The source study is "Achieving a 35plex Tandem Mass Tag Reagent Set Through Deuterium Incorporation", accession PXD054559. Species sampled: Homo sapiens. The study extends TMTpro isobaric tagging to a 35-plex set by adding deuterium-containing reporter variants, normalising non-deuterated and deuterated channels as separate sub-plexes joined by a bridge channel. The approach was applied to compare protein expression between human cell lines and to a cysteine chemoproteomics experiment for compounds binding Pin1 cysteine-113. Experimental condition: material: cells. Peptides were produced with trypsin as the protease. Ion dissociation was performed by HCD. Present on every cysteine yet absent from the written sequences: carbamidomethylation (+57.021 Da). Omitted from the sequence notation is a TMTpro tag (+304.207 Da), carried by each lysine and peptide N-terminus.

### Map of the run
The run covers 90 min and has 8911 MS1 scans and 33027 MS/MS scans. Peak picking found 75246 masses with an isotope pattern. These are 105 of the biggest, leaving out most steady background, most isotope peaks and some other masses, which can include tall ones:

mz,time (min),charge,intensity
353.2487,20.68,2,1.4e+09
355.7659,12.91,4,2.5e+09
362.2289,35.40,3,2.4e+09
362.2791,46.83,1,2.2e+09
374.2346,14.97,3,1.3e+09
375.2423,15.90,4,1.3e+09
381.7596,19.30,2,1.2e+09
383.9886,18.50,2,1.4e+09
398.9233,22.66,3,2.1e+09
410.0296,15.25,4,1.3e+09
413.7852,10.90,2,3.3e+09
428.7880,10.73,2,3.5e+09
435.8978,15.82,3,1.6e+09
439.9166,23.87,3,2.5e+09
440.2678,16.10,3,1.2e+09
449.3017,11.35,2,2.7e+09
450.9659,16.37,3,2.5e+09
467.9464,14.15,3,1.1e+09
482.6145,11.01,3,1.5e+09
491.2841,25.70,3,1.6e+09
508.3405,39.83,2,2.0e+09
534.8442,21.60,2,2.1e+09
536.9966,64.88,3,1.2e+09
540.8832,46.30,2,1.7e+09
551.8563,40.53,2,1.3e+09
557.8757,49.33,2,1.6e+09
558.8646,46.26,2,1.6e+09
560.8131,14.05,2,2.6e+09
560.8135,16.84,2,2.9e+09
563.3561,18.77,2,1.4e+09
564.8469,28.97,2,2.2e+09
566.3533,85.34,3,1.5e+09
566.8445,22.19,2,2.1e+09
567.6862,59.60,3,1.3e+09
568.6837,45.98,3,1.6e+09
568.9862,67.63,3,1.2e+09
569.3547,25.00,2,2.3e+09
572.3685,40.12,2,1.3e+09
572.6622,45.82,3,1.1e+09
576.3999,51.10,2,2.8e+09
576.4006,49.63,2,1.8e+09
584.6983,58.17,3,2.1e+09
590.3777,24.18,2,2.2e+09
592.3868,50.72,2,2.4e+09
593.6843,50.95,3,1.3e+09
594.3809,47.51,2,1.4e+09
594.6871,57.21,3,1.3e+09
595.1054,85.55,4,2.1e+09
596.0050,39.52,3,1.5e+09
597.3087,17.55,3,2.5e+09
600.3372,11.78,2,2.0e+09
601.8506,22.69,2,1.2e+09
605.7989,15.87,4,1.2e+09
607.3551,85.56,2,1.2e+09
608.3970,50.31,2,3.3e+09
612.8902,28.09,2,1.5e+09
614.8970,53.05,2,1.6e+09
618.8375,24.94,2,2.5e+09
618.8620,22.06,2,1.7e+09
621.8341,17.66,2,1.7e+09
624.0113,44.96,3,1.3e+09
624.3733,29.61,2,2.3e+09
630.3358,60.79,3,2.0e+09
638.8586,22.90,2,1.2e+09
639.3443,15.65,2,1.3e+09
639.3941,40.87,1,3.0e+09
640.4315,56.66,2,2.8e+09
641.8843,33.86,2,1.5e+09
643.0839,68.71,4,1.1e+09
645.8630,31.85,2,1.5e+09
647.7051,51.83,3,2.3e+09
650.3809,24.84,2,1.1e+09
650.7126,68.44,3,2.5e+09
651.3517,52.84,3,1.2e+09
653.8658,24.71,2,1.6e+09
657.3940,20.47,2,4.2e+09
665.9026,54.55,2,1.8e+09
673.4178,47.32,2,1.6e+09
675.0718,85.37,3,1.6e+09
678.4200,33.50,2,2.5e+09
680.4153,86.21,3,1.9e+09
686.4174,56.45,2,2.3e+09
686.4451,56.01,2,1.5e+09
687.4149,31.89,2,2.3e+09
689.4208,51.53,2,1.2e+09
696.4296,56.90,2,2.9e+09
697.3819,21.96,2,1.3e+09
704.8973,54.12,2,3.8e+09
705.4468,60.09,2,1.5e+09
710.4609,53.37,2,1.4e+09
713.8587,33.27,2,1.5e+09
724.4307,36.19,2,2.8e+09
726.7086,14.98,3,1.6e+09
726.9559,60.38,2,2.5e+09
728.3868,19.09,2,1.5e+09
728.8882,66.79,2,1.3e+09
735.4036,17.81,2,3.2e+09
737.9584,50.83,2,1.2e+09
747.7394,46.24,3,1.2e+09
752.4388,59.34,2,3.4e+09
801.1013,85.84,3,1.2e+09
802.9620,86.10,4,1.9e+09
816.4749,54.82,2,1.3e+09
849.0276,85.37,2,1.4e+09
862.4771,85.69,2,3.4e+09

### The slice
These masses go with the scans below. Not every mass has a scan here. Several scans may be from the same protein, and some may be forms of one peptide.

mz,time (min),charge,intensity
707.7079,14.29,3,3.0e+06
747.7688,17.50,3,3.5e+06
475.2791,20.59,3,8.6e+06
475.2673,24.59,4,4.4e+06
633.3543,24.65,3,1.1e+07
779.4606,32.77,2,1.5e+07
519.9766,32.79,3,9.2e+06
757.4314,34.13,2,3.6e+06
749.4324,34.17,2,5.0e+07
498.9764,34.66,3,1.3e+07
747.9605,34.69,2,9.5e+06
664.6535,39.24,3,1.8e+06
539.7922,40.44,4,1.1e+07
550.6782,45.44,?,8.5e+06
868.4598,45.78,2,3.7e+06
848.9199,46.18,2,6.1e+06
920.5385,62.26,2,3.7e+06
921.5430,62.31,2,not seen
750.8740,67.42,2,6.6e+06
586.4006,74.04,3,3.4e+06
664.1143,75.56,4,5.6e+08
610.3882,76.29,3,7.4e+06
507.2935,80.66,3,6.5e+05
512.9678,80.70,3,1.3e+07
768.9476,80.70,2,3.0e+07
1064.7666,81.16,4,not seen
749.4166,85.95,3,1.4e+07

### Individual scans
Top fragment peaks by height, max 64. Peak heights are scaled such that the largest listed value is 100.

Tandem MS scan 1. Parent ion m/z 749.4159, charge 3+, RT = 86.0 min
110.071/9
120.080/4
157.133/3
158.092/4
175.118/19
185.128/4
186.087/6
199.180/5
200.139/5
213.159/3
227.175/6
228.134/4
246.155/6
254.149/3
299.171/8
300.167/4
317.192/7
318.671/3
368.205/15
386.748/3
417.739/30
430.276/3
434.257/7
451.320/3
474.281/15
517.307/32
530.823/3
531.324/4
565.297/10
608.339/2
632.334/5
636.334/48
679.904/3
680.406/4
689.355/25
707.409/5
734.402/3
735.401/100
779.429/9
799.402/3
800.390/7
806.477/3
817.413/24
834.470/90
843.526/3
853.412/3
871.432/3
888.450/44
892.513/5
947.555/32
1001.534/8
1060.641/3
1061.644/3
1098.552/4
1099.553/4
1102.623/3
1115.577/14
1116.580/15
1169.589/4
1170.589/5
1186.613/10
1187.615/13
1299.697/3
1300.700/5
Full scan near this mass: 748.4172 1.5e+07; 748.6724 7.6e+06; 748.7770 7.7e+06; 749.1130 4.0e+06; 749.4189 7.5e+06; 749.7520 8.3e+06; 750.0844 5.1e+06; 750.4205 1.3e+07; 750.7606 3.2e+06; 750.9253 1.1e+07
Peptide matches:
  EMAVVLLANLAQGDSLAAR - 0.90
Protein: AT-rich interactive domain-containing protein 1A (ARID1A, O14497)
Matched peaks:
ion	m/z
int(LA-CO)	157.133
y1-NH3	158.092
y1	175.118
int(LA)	185.128
int(AN)	186.087
int(LL-CO)	199.180
int(NL-CO)	200.139
int(VL)	213.159
int(LL)	227.175
int(NL)	228.134
y2	246.155
int(LAN)	299.171
y3-NH3	300.167
y3	317.192
y4	430.276
b1	434.257
y5	517.307
b2	565.297
a3	608.339
y6	632.334
b3	636.334
y7	689.355
a4	707.409
b4	735.401
y8-H2O	799.402
y8-NH3	800.390
a5	806.477
y8	817.413
b5	834.470
y9-NH3	871.432
y9	888.450
b6	947.555
y10	1001.534
b7	1060.641
b7 13C	1061.644
y11-NH3	1098.552
y11-NH3 13C	1099.553
y11	1115.577
y11 13C	1116.580
y12-NH3	1169.589
y12-NH3 13C	1170.589
y12	1186.613
y12 13C	1187.615
y13	1299.697
y13 13C	1300.700

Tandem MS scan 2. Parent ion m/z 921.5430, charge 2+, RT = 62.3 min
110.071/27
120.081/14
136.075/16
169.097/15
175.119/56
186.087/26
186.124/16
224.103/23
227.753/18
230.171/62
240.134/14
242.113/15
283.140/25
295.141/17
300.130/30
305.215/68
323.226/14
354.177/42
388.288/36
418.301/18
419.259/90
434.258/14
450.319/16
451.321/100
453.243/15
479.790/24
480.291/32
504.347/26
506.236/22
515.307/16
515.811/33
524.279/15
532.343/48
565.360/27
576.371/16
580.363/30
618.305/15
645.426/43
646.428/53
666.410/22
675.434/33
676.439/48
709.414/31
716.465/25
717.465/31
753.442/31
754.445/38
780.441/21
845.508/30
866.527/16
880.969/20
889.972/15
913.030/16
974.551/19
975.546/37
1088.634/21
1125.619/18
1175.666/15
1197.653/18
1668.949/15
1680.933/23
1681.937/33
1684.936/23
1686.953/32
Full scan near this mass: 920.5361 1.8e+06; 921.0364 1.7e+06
Peptide matches:
  NILAEELSTNK as its M+2 isotope - 0.99
Protein: Progesterone-induced-blocking factor 1 (PIBF1, Q8WXW3)
Matched peaks:
ion	m/z
intact tag	305.215
b1	419.259
y1	451.321
a2	504.347
b2	532.343
y2	565.360
b3	645.426
b3 13C	646.428
y3	666.410
b4	716.465
b4 13C	717.465
y4	753.442
y4 13C	754.445
b5	845.508
y5	866.527
b6	974.551
b6 13C	975.546

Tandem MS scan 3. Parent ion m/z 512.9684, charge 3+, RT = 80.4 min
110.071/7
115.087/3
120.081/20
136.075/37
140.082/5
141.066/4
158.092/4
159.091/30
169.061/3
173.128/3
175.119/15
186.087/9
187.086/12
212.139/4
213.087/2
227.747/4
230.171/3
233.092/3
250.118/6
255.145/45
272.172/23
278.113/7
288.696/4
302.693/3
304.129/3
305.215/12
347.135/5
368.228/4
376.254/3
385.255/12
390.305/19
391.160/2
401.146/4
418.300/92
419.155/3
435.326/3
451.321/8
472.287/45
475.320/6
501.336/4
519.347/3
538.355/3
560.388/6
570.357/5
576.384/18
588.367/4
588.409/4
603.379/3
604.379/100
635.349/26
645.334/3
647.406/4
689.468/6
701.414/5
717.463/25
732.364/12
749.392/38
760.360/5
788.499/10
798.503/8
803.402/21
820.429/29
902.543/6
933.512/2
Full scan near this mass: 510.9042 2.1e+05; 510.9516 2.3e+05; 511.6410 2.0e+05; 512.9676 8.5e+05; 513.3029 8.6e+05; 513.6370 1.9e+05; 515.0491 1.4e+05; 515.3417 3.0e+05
Peptide matches:
  LWIANYSLPR - 0.99
Protein: U4/U6 small nuclear ribonucleoprotein Prp4 (PRPF4, O43172)
Matched peaks:
ion	m/z
immonium Y	136.075
y1-NH3	158.092
immonium W	159.091
y1	175.119
int(AN)	186.087
int(NY-CO)	250.118
y2-NH3	255.145
y2	272.172
int(NY)	278.113
intact tag	305.215
y3-NH3	368.228
y3	385.255
a1	390.305
b1	418.300
y4	472.287
a2	576.384
b2	604.379
y5	635.349
a3	689.468
b3	717.463
y6-NH3	732.364
y6	749.392
b4	788.499
y7-NH3	803.402
y7	820.429
b5	902.543
y8	933.512

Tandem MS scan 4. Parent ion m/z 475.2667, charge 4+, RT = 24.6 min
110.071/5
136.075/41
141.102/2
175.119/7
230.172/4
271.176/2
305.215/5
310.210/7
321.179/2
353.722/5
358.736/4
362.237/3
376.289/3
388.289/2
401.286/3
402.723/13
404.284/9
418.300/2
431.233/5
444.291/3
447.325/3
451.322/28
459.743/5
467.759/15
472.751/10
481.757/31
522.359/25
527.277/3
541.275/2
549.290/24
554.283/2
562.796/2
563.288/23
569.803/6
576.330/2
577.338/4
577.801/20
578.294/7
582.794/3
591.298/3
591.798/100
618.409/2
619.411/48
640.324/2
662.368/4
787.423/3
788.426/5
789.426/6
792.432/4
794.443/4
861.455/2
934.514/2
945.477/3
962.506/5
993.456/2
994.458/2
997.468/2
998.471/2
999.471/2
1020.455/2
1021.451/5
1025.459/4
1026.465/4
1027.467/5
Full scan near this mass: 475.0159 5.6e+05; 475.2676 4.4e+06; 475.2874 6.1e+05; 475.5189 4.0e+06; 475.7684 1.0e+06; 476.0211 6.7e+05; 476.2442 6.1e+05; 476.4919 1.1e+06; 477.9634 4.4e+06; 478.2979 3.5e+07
Peptide matches:
  RPMDGTYGPPAK - 0.99
Protein: AT-rich interactive domain-containing protein 1A (ARID1A, O14497)
Matched peaks:
ion	m/z
immonium Y	136.075
b2-NH3++	271.176
intact tag	305.215
y3++	310.210
y4++	358.736
b4++	402.723
b5++	431.233
y1	451.322
b6-H2O++	472.751
b6++	481.757
y2	522.359
b7-H2O++	554.283
b7++	563.288
b8-H2O++	582.794
b8++	591.798
y3	619.411
b9++	640.324
b5	861.455
a6	934.514
b6-NH3	945.477
b6	962.506

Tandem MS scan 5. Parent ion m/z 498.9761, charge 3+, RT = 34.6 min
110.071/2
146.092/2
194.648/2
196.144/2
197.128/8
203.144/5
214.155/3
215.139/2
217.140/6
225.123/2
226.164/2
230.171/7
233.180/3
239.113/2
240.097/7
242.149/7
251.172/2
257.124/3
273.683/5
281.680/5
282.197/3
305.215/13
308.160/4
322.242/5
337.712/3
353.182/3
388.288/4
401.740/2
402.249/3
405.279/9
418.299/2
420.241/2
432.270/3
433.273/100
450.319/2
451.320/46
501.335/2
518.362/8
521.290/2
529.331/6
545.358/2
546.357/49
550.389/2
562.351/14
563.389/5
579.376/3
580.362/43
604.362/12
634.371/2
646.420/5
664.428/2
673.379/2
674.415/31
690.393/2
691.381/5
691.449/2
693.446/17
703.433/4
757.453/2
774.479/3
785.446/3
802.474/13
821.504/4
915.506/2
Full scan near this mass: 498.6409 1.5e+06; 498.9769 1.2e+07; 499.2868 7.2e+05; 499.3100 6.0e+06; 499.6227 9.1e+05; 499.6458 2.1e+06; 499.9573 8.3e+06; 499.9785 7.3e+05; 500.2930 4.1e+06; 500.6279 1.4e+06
Peptide matches:
  QLQQLEK - 0.98
Protein: GRB10-interacting GYF protein 2 (GIGYF2, Q6Y7W6) (or a close relative)
Matched peaks:
ion	m/z
int(LQ-CO)	214.155
y1++	226.164
int(LQ)	242.149
int(QQ)	257.124
y2-H2O++	281.680
intact tag	305.215
y4-H2O++	402.249
a1	405.279
b1	433.273
y1	451.320
a2	518.362
b2-NH3	529.331
b2	546.357
y2-H2O	562.351
y2	580.362
a3	646.420
b3	674.415
y3	693.446
a4	774.479
b4-NH3	785.446
b4	802.474
y4	821.504

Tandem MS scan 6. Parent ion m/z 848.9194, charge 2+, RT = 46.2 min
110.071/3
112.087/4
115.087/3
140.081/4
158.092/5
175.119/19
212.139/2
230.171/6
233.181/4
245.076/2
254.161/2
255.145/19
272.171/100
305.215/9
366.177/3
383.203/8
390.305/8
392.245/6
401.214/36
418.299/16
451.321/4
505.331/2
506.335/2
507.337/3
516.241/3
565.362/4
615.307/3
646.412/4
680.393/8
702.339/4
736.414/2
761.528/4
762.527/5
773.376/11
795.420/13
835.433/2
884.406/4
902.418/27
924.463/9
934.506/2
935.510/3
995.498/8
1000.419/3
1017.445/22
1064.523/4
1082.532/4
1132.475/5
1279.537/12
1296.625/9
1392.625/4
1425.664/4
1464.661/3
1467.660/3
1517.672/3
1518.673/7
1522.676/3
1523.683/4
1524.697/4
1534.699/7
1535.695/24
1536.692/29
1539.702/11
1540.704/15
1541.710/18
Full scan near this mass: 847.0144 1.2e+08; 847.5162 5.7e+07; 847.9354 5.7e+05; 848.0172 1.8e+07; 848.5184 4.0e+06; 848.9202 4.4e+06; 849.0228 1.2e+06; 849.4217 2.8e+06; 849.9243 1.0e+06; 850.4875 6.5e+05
Peptide matches:
  LFDDEASVDEPR - 0.99
Protein: InaD-like protein (PATJ, Q8NI35)
Matched peaks:
ion	m/z
immonium R-NH3	112.087
y1-NH3	158.092
y1	175.119
int(DE)	245.076
y2-H2O	254.161
y2-NH3	255.145
y2	272.171
intact tag	305.215
y3-H2O	383.203
a1	390.305
y3	401.214
b1	418.299
y4	516.241
b2	565.362
y5	615.307
b3	680.393
y6	702.339
y7	773.376
b4	795.420
y8-H2O	884.406
y8	902.418
b5	924.463
b6	995.498
y9-NH3	1000.419
y9	1017.445
b7-H2O	1064.523
b7	1082.532
y10	1132.475
y11	1279.537
b9	1296.625
b10	1425.664

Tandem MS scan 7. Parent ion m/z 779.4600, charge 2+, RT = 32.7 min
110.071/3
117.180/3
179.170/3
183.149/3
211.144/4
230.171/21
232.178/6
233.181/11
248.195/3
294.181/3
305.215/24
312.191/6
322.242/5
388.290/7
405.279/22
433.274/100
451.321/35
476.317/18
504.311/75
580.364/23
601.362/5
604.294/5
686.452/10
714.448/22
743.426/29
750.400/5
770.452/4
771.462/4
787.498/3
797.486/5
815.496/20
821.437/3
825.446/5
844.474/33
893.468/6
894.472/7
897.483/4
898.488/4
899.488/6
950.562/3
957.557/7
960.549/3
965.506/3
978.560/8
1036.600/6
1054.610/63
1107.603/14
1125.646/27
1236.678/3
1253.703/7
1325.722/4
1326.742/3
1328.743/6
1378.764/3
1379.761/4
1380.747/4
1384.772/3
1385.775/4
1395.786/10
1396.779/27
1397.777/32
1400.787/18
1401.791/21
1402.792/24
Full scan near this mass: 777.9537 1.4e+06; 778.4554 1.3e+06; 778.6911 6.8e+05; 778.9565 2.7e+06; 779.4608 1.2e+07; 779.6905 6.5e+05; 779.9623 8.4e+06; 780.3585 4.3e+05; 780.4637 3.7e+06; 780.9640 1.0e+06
Peptide matches:
  QAPLTYEK - 0.99
Protein: AT-rich interactive domain-containing protein 1A (ARID1A, O14497)
Matched peaks:
ion	m/z
int(PL-CO)	183.149
int(PL)	211.144
int(PLT-H2O)	294.181
intact tag	305.215
int(PLT)	312.191
a1	405.279
b1	433.274
y1	451.321
a2	476.317
b2	504.311
y2	580.364
b3	601.362
int(PLTYE)	604.294
a4	686.452
b4	714.448
y3	743.426
p-H2O++	770.452
a5	787.498
b5-H2O	797.486
b5	815.496
y4	844.474
a6	950.562
y5	957.557
b6-H2O	960.549
b6	978.560
y6-H2O	1036.600
y6	1054.610
b7	1107.603
y7	1125.646

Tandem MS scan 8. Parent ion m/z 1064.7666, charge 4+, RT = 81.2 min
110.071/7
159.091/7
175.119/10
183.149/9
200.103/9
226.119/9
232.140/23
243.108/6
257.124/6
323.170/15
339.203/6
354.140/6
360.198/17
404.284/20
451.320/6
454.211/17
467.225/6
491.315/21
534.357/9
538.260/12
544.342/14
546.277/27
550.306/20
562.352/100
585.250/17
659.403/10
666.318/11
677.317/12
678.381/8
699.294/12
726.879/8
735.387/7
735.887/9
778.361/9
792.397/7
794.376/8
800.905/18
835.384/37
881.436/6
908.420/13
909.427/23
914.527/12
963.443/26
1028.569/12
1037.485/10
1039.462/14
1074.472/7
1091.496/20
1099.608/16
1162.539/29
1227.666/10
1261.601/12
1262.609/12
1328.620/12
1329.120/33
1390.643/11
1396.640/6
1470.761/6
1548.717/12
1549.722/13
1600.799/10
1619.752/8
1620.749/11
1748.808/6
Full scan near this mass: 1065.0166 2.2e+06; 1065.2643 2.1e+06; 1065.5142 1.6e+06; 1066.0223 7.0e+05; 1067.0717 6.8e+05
Peptide matches:
  VSAPPGTNAQQNMPPQMMGGPIQASAEVAQQGTMWQGR - 0.99
Protein: AT-rich interactive domain-containing protein 1A (ARID1A, O14497)
Matched peaks:
ion	m/z
immonium W	159.091
y1	175.119
int(AQ)	200.103
int(PQ)	226.119
y2	232.140
int(QN)	243.108
int(QQ)	257.124
int(PPQ)	323.170
int(PIQ)	339.203
y3	360.198
b1	404.284
int(MPPQ)	454.211
int(PPGTN)	467.225
b2	491.315
a3	534.357
int(PPGTNA)	538.260
b3-H2O	544.342
y4	546.277
b3	562.352
int(PPQMM)	585.250
b4	659.403
y5	677.317
y6	778.361
y7	835.384
b7	914.527
y8	963.443
b8	1028.569
y9-NH3	1074.472
y9	1091.496
b9	1099.608
y10	1162.539
b10	1227.666
y11	1261.601
y11 13C	1262.609
y25++	1328.620
y25++ 13C	1329.120
y12	1390.643
y14	1548.717
y14 13C	1549.722
b13	1600.799
y15	1619.752
y15 13C	1620.749

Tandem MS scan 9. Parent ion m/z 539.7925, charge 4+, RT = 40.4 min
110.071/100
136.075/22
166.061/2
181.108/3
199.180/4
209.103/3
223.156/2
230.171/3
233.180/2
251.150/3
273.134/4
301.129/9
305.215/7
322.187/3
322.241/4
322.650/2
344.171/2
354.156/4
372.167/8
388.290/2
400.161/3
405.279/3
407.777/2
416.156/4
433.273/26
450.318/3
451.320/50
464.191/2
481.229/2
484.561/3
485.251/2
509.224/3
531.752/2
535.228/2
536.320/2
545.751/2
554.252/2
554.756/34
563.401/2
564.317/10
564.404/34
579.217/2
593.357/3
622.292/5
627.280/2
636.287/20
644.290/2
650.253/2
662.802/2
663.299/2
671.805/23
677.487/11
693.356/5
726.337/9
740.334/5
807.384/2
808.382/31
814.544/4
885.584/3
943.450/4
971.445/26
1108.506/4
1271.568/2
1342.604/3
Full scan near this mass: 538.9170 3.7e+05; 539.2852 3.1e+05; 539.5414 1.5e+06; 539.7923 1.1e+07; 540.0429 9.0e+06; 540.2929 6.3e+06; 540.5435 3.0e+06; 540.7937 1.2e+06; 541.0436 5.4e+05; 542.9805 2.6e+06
Peptide matches:
  QMEDYHYAHLIK - 0.99
Protein: Dedicator of cytokinesis protein 1 (DOCK1, Q14185)
Matched peaks:
ion	m/z
immonium H	110.071
immonium Y	136.075
int(AH-CO)	181.108
int(AH)	209.103
int(HL-CO)	223.156
int(HL)	251.150
int(YH-CO)	273.134
int(YH)	301.129
intact tag	305.215
int(AHL)	322.187
int(HYA)	372.167
a1	405.279
y4++	407.777
int(DYH)	416.156
b1	433.273
y1	451.320
int(YHY)	464.191
int(YAHL)	485.251
int(HYAH)	509.224
int(YHYA)	535.228
a2	536.320
b6-H2O++	545.751
b6++	554.756
b2	564.317
y2	564.404
int(DYHY)	579.217
y7++	593.357
b7-H2O++	627.280
b7++	636.287
b8-H2O++	662.802
b8-NH3++	663.299
b8++	671.805
y3	677.487
b3	693.356
b9++	740.334
b4	808.382
y4	814.544
y5	885.584
a5	943.450
b5	971.445
b6	1108.506
b7	1271.568
b8	1342.604

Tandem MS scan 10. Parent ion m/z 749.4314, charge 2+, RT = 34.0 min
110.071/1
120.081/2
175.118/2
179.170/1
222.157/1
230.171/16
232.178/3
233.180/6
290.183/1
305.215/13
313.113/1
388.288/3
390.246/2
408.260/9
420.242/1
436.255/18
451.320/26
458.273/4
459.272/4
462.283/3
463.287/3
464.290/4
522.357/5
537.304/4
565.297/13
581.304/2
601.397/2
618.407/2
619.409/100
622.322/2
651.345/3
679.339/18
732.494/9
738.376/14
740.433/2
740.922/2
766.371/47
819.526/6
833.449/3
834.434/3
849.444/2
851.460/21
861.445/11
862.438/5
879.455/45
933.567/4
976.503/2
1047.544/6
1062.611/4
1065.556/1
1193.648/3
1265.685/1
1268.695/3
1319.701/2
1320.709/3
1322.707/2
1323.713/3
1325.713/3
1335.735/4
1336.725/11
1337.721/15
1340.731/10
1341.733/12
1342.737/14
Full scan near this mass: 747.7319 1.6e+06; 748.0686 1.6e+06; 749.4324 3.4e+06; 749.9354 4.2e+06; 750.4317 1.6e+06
Peptide matches:
  MENSLPAK - 0.99
Protein: GRB10-interacting GYF protein 2 (GIGYF2, Q6Y7W6)
Matched peaks:
ion	m/z
intact tag	305.215
a1	408.260
b1	436.255
y1	451.320
y2	522.357
a2	537.304
b2	565.297
y3-H2O	601.397
y3	619.409
a3	651.345
b3	679.339
y4	732.494
a4	738.376
p-H2O++	740.433
p-NH3++	740.922
b4	766.371
y5	819.526
a5	851.460
b5-H2O	861.445
b5	879.455
y6	933.567
b6	976.503
b7	1047.544
y7	1062.611

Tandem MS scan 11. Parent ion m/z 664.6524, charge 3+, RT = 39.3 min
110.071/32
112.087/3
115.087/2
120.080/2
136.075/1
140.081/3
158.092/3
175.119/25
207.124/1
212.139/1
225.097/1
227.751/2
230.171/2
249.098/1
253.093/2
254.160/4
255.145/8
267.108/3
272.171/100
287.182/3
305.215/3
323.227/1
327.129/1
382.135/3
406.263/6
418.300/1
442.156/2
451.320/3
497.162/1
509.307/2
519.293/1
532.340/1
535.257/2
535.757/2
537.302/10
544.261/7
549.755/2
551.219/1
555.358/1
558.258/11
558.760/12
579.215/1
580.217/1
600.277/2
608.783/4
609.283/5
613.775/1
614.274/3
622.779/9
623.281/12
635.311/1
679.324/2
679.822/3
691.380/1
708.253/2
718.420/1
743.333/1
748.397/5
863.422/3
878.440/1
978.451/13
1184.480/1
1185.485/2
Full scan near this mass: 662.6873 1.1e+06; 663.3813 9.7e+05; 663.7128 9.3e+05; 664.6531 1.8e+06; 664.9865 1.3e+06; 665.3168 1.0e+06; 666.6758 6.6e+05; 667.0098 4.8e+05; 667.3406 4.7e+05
Peptide matches:
  TMPGGN[Deamidated]DHEIFTDPR - 0.90
Protein: Phosphomannomutase 2 (PMM2, O15305)
Matched peaks:
ion	m/z
immonium H	110.071
immonium R-NH3	112.087
immonium F	120.080
y1-NH3	158.092
y1	175.119
int(DH-CO)	225.097
int(HE-H2O)	249.098
int(DH)	253.093
y2-H2O	254.160
y2-NH3	255.145
int(HE)	267.108
y2	272.171
intact tag	305.215
int(PGGN[Deamidated])	327.129
int(DHE)	382.135
b1	406.263
int(PGGN[Deamidated]D)	442.156
int(N[Deamidated]DHE)	497.162
a2	509.307
b2-H2O	519.293
b2	537.302
b8++	558.258
b8++ 13C	558.760
int(PGGN[Deamidated]DH)	579.215
b9-H2O++	613.775
b9++	622.779
b9++ 13C	623.281
y5	635.311
b10++	679.324
b4	691.380
b5	748.397
b6	863.422
b7	978.451

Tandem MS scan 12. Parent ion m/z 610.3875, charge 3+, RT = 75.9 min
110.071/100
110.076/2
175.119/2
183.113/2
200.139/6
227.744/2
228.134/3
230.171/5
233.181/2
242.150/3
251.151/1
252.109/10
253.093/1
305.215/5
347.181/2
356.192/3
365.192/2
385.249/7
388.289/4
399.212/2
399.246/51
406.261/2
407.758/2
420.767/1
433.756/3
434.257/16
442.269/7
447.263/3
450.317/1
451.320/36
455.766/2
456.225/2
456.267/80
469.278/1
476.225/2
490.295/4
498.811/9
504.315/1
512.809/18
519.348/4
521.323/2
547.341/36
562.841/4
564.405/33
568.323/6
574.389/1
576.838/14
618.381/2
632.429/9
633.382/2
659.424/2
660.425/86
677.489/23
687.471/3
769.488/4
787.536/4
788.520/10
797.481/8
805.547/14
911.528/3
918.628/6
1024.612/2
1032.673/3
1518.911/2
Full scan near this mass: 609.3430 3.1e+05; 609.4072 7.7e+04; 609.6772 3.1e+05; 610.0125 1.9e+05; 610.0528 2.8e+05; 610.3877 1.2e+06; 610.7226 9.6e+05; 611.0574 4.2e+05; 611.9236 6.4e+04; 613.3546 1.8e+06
Peptide matches:
  ELLHNIQLLK - 0.99
Protein: Progesterone-induced-blocking factor 1 (PIBF1, Q8WXW3)
Matched peaks:
ion	m/z
immonium H	110.071
int(NI-CO)	200.139
int(NI)	228.134
int(IQ)	242.150
int(LH)	251.151
int(HN)	252.109
intact tag	305.215
int(NIQ)	356.192
int(LHN)	365.192
b4++	399.246
a1	406.261
b1	434.257
b5-H2O++	447.263
y1	451.320
b5++	456.267
int(NIQL)	469.278
b6++	512.809
a2	519.348
b2	547.341
y2	564.405
b7-NH3++	568.323
b7++	576.838
a3	632.429
b8++	633.382
b3	660.425
y3	677.489
a4	769.488
y4-H2O	787.536
y4-NH3	788.520
b4	797.481
y4	805.547
b5	911.528
y5	918.628
b6	1024.612
y6	1032.673

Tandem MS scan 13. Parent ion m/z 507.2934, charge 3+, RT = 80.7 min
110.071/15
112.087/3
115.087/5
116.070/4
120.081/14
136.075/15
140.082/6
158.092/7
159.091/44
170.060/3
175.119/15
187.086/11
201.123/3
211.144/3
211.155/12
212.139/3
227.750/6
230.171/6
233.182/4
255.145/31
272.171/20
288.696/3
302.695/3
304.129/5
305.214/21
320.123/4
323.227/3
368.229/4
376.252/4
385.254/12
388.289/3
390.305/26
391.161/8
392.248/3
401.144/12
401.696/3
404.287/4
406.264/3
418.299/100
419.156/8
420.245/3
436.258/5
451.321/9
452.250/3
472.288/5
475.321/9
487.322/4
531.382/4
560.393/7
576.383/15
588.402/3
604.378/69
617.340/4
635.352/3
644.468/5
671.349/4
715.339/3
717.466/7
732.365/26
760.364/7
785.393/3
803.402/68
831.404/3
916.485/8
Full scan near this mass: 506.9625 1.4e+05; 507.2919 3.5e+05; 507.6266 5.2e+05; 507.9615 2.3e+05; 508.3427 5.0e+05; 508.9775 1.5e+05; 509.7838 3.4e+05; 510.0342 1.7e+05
Compared with scan 3, this peptide measures about 17.03 Da lighter. The peaks in common include that scan's b1, b2, b3, y1, y2, y3, y4 and y5. Shifted by that mass: that scan's y6 to 732.365, y7 to 803.402, y8 to 916.485.
Peptide matches:
  LWIAN[Ammonia-loss]YSLPR - 0.75
Protein: U4/U6 small nuclear ribonucleoprotein Prp4 (PRPF4, O43172), if the peptide is right
Matched peaks:
ion	m/z
immonium R-NH3	112.087
immonium Y	136.075
y1-NH3	158.092
immonium W	159.091
y1	175.119
int(SL)	201.123
int(LP)	211.144
y2-NH3	255.145
y2	272.171
intact tag	305.214
y3-NH3	368.229
y3	385.254
a1	390.305
b1	418.299
int(AN[Ammonia-loss]YS)	419.156
y4	472.288
a2	576.383
b2	604.378
y5-H2O	617.340
y5	635.352
y6-NH3	715.339
b3	717.466
y6	732.365
y7-H2O	785.393
y7	803.402
y8	916.485

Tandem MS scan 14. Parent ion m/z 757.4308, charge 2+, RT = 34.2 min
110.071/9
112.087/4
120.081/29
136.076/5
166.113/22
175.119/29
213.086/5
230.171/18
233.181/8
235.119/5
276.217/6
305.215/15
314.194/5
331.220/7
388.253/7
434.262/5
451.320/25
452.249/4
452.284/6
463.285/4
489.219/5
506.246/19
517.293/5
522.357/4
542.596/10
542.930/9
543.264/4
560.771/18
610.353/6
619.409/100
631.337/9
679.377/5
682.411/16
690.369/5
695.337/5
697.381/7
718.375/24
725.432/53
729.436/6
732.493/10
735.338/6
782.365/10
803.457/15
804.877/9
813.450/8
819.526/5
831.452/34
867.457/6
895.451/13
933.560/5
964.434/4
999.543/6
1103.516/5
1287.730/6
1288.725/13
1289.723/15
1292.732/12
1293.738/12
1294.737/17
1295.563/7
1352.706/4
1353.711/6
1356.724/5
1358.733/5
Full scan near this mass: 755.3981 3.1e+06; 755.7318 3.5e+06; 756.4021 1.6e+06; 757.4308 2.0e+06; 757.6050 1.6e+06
Against scan 10, this peptide measures about 16.00 Da heavier. Recurring here: scan 10's y1, y2, y3, y4, y5 and y6. Shifted by that mass: scan 10's b1 to 452.249, b3 to 695.337, b4 to 782.365, b5 to 895.451.
Peptide matches:
  M[Oxidation]ENSLPAK - 0.99
Protein: GRB10-interacting GYF protein 2 (GIGYF2, Q6Y7W6)
Matched peaks:
ion	m/z
intact tag	305.215
y1	451.320
b1	452.249
b2-CH4SO	517.293
y2	522.357
y3	619.409
b3-CH4SO	631.337
b3	695.337
p-CH4SO++	725.432
y4	732.493
b4	782.365
y5	819.526
b5-CH4SO	831.452
a5	867.457
b5	895.451
y6	933.560
b7-CH4SO	999.543

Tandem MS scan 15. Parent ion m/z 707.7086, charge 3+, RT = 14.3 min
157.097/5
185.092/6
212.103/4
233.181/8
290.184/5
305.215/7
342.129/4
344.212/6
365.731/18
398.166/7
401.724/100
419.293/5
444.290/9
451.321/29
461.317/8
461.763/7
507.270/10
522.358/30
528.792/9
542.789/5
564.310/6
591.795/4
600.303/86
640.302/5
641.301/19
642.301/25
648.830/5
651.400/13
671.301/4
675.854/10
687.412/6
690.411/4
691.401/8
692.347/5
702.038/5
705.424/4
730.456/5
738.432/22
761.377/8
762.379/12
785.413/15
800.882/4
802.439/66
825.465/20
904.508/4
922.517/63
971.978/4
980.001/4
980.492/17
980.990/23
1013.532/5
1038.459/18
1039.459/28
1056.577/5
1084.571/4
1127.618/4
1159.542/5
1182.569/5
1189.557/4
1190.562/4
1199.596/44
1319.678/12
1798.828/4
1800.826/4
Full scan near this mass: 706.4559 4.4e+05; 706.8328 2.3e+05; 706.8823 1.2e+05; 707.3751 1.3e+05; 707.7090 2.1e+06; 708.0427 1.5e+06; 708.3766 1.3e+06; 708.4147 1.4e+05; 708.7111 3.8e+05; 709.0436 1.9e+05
Peptide matches:
  RPEDPNADPSSEAK - 0.99
Protein: Melanophilin (MLPH, Q9BV36)
Matched peaks:
ion	m/z
int(PS-CO)	157.097
int(PS)	185.092
int(PN)	212.103
intact tag	305.215
int(PED)	342.129
b3++	344.212
int(DPNA)	398.166
b4++	401.724
y1	451.321
b1	461.317
y6++	461.763
b6++	507.270
y2	522.358
b7++	542.789
b8-NH3++	591.795
b8++	600.303
b9++	648.830
y3	651.400
b3	687.412
b10++	692.347
p-NH3+++	702.038
y4	738.432
b4-NH3	785.413
b4	802.439
y5	825.465
y6-H2O	904.508
y6	922.517
b6	1013.532
a7	1056.577
b7	1084.571
b8-NH3	1182.569
b8	1199.596
y10	1319.678

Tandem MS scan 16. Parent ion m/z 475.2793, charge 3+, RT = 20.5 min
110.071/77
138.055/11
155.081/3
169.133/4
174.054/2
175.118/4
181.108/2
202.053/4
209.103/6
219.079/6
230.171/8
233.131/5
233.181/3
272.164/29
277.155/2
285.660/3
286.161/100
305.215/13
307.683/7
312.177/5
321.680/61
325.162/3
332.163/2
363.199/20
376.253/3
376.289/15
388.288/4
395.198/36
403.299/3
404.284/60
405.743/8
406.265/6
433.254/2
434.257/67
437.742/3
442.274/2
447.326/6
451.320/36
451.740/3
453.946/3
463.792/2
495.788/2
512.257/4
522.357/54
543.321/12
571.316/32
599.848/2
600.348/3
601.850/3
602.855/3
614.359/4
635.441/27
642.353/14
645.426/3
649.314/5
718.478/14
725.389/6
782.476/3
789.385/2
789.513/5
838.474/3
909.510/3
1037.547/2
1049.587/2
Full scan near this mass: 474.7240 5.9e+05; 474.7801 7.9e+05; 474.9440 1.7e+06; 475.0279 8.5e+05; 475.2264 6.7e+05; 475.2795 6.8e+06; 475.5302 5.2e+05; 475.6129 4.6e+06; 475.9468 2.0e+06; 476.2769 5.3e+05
Peptide matches:
  EHAM[Oxidation]LAK - 0.99
Protein: Eukaryotic peptide chain release factor GTP-binding subunit ERF3B (GSPT2, Q8IYD1) (or a close relative)
Matched peaks:
ion	m/z
immonium H	110.071
int(HA-CO)	181.108
int(HA)	209.103
int(AM[Oxidation])	219.079
b2-H2O++	277.155
b2++	286.161
intact tag	305.215
b3++	321.680
int(AM[Oxidation]L)	332.163
b4++	395.198
a1	406.265
b1	434.257
y1	451.320
b5++	451.740
p-CH4SO+++	453.946
y6-CH4SO++	463.792
y6++	495.788
y2	522.357
a2	543.321
b2	571.316
a3	614.359
y3	635.441
b3	642.353
y4-CH4SO	718.478
b4-CH4SO	725.389
y4	782.476
b4	789.385
y5-CH4SO	789.513
b5-CH4SO	838.474
b6-CH4SO	909.510

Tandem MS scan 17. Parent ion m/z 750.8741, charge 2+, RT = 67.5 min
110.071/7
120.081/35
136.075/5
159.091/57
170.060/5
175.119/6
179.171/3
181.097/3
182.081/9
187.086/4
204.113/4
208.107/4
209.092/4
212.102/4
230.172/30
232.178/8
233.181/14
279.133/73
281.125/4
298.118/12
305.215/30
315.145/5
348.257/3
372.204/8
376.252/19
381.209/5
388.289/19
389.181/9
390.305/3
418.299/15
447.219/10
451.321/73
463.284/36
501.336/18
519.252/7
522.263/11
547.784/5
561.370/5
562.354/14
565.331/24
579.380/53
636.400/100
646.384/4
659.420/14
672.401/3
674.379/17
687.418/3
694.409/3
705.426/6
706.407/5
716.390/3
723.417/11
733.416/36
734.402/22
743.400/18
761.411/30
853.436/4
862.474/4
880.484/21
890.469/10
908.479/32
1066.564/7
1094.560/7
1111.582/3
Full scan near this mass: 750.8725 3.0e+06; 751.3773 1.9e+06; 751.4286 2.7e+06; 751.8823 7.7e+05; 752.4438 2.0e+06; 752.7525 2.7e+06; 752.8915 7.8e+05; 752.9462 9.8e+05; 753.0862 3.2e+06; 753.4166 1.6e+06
Peptide matches:
  ASPNSFWQPY - 0.99
Protein: Actin-histidine N-methyltransferase (SETD3, Q86TU7)
Matched peaks:
ion	m/z
immonium F	120.081
immonium Y	136.075
immonium W	159.091
y1	182.081
y2	279.133
intact tag	305.215
a1	348.257
b1	376.252
y3-H2O	389.181
b2	463.284
a4	646.384
b4	674.379
a5	733.416
b5-H2O	743.400
b5	761.411
a6	880.484
b6-H2O	890.469
b6	908.479
a7	1066.564
b7	1094.560

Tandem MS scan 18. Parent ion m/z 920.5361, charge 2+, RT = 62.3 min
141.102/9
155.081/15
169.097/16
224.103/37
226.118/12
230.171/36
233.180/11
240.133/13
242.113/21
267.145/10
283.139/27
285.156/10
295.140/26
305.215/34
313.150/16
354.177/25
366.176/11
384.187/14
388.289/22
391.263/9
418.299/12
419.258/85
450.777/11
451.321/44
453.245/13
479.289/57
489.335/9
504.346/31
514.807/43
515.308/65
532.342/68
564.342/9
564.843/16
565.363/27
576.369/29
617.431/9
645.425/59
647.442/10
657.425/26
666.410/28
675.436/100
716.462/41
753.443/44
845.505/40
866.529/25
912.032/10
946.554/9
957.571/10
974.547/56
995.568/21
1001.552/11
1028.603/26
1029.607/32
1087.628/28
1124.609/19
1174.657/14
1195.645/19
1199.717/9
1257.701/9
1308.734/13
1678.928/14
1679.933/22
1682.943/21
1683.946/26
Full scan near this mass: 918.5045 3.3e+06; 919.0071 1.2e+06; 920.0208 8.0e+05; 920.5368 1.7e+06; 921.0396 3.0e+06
Peptide matches:
  NILAEELSTNK - 0.99
Protein: Progesterone-induced-blocking factor 1 (PIBF1, Q8WXW3)
Matched peaks:
ion	m/z
intact tag	305.215
a1	391.263
b1	419.258
y1	451.321
a2	504.346
b2	532.342
y2	565.363
a3	617.431
b3	645.425
y3	666.410
b4	716.462
y4	753.443
b5	845.505
y5	866.529
p-NH3++	912.032
a6	946.554
b6	974.547
y6	995.568
b7	1087.628
y7	1124.609
b8	1174.657
y8	1195.645
b9-H2O	1257.701
y9	1308.734

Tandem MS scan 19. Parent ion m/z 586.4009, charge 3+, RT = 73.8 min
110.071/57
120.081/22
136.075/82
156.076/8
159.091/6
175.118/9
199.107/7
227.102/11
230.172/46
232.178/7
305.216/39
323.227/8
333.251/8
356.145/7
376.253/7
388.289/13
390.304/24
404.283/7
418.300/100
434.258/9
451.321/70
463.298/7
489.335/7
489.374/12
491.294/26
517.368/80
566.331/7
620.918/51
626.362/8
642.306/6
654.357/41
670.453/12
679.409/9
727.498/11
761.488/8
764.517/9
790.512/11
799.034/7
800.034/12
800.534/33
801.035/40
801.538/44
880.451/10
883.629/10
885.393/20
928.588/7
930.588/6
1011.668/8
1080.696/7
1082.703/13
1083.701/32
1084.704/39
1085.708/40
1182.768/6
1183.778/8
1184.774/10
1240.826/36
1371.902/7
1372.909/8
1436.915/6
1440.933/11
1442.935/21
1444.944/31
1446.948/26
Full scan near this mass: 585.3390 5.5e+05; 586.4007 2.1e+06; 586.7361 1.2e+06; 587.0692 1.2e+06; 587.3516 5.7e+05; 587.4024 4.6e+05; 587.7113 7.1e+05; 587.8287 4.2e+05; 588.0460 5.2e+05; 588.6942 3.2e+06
Peptide matches:
  LVPFLKK - 0.95
Protein: Eukaryotic peptide chain release factor GTP-binding subunit ERF3B (GSPT2, Q8IYD1) (or a close relative)
Matched peaks:
ion	m/z
immonium F	120.081
intact tag	305.216
a1	390.304
b1	418.300
y1	451.321
a2	489.374
b2	517.368
y5++	620.918
y6++	670.453
b4	761.488
int(PFLK)	790.512
y2	883.629
y5	1240.826

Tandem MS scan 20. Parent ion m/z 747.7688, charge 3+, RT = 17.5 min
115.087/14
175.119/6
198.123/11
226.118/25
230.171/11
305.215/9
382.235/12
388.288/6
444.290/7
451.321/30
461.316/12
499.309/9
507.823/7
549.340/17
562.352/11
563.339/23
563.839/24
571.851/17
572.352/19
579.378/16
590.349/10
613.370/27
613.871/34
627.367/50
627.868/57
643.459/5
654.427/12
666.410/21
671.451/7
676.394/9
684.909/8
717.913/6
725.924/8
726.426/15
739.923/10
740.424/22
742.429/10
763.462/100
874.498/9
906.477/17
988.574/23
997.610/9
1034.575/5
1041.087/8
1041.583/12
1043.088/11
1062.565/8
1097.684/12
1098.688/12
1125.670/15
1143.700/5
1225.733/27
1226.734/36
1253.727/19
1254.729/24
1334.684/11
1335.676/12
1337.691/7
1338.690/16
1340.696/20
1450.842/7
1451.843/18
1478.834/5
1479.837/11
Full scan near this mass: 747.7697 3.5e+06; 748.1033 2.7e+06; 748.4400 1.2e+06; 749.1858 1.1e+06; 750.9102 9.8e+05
Peptide matches:
  RPLPTQQQPQPSQK - 0.99
Protein: CXXC-type zinc finger protein 1 (CXXC1, Q9P0U4)
Matched peaks:
ion	m/z
intact tag	305.215
y4++	382.235
y1	451.321
b1	461.316
b6++	499.309
y2-NH3	562.352
b7++	563.339
b7++ 13C	563.839
y2	579.378
b8++	627.367
b8++ 13C	627.868
a3	643.459
b3-NH3	654.427
y3	666.410
b3	671.451
b10++	739.923
y4	763.462
y5-NH3	874.498
y6	988.574
b6	997.610
b7	1125.670
a8	1225.733
a8 13C	1226.734
b8	1253.727
b8 13C	1254.729
a10	1450.842
b10	1478.834

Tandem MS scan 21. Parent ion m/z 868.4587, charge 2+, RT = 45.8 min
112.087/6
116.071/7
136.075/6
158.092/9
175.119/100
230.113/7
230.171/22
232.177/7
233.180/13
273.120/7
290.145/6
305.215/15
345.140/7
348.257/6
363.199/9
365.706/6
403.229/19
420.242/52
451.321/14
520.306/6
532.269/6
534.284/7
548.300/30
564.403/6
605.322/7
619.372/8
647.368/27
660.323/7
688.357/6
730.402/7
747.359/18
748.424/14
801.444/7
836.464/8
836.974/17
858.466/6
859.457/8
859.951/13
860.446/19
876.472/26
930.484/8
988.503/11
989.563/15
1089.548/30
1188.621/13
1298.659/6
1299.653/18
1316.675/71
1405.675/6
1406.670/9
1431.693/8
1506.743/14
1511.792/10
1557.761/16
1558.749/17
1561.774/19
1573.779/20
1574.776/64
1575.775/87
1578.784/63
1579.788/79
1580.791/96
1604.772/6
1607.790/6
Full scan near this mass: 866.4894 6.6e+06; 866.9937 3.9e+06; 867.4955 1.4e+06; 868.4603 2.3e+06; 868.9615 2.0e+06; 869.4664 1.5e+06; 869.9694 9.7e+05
Peptide matches:
  DQVTQLSQELDR - 0.99
Protein: Progesterone-induced-blocking factor 1 (PIBF1, Q8WXW3)
Matched peaks:
ion	m/z
immonium R-NH3	112.087
y1-NH3	158.092
y1	175.119
int(TQ)	230.113
y2-NH3	273.120
y2	290.145
intact tag	305.215
int(SQE)	345.140
y3	403.229
b1	420.242
a2	520.306
y4	532.269
b2	548.300
a3	619.372
b3	647.368
y5	660.323
b4-H2O	730.402
y6	747.359
b4	748.424
b5-H2O	858.466
p-H2O++	859.457
p-NH3++	859.951
y7	860.446
b5	876.472
y8	988.503
b6	989.563
y9	1089.548
y10	1188.621
y11-H2O	1298.659
y11-NH3	1299.653
y11	1316.675

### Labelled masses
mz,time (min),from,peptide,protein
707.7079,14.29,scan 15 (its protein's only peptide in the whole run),RPEDPNADPSSEAK,MLPH (rests on one peptide)
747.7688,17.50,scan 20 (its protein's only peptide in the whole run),RPLPTQQQPQPSQK,CXXC1 (rests on one peptide)
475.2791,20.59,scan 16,EHAM[Oxidation]LAK,GSPT2 (or a close relative)
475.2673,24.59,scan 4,RPMDGTYGPPAK,ARID1A
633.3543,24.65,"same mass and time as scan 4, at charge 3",RPMDGTYGPPAK,ARID1A
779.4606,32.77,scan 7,QAPLTYEK,ARID1A
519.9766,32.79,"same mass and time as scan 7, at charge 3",QAPLTYEK,ARID1A
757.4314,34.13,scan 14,M[Oxidation]ENSLPAK,GIGYF2
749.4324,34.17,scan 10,MENSLPAK,GIGYF2
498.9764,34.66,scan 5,QLQQLEK,GIGYF2 (or a close relative)
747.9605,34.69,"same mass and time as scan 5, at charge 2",QLQQLEK,GIGYF2 (or a close relative)
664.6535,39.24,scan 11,TMPGGN[Deamidated]DHEIFTDPR,PMM2
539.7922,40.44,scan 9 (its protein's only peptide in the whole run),QMEDYHYAHLIK,DOCK1 (rests on one peptide)
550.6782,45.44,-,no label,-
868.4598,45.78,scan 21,DQVTQLSQELDR,PIBF1
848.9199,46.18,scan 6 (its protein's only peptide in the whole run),LFDDEASVDEPR,PATJ (rests on one peptide)
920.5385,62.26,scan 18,NILAEELSTNK,PIBF1
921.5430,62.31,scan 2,NILAEELSTNK as its M+2 isotope,PIBF1
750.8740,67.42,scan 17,ASPNSFWQPY,SETD3
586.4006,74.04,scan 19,LVPFLKK,GSPT2 (or a close relative)
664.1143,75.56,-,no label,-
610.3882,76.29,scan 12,ELLHNIQLLK,PIBF1
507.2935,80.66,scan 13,LWIAN[Ammonia-loss]YSLPR (uncertain),"PRPF4, if the peptide is right"
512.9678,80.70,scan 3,LWIANYSLPR,PRPF4
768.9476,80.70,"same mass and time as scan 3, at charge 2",LWIANYSLPR,PRPF4
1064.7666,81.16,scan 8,VSAPPGTNAQQNMPPQMMGGPIQASAEVAQQGTMWQGR,ARID1A
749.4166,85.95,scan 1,EMAVVLLANLAQGDSLAAR,ARID1A

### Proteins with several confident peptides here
- Scans 1, 4, 7 and 8: 4 peptides of AT-rich interactive domain-containing protein 1A (ARID1A, O14497). These scans cover residues 1371-1382, 1464-1501, 2026-2033 and 2165-2183 of its 2285 residues.
- Scans 2, 12, 18 and 21: 3 peptides of Progesterone-induced-blocking factor 1 (PIBF1, Q8WXW3). These scans cover residues 55-64, 206-216 and 603-614 of its 757 residues.
- Scans 5, 10 and 14: 2 peptides of GRB10-interacting GYF protein 2 (GIGYF2, Q6Y7W6). These scans cover residues 414-421 and 725-731 of its 1299 residues. 1 of the peptides could also come from a close relative.
- Scans 16 and 19: 2 peptides of Eukaryotic peptide chain release factor GTP-binding subunit ERF3B (GSPT2, Q8IYD1). These scans cover residues 331-337 and 370-376 of its 628 residues. Each could also come from a close relative.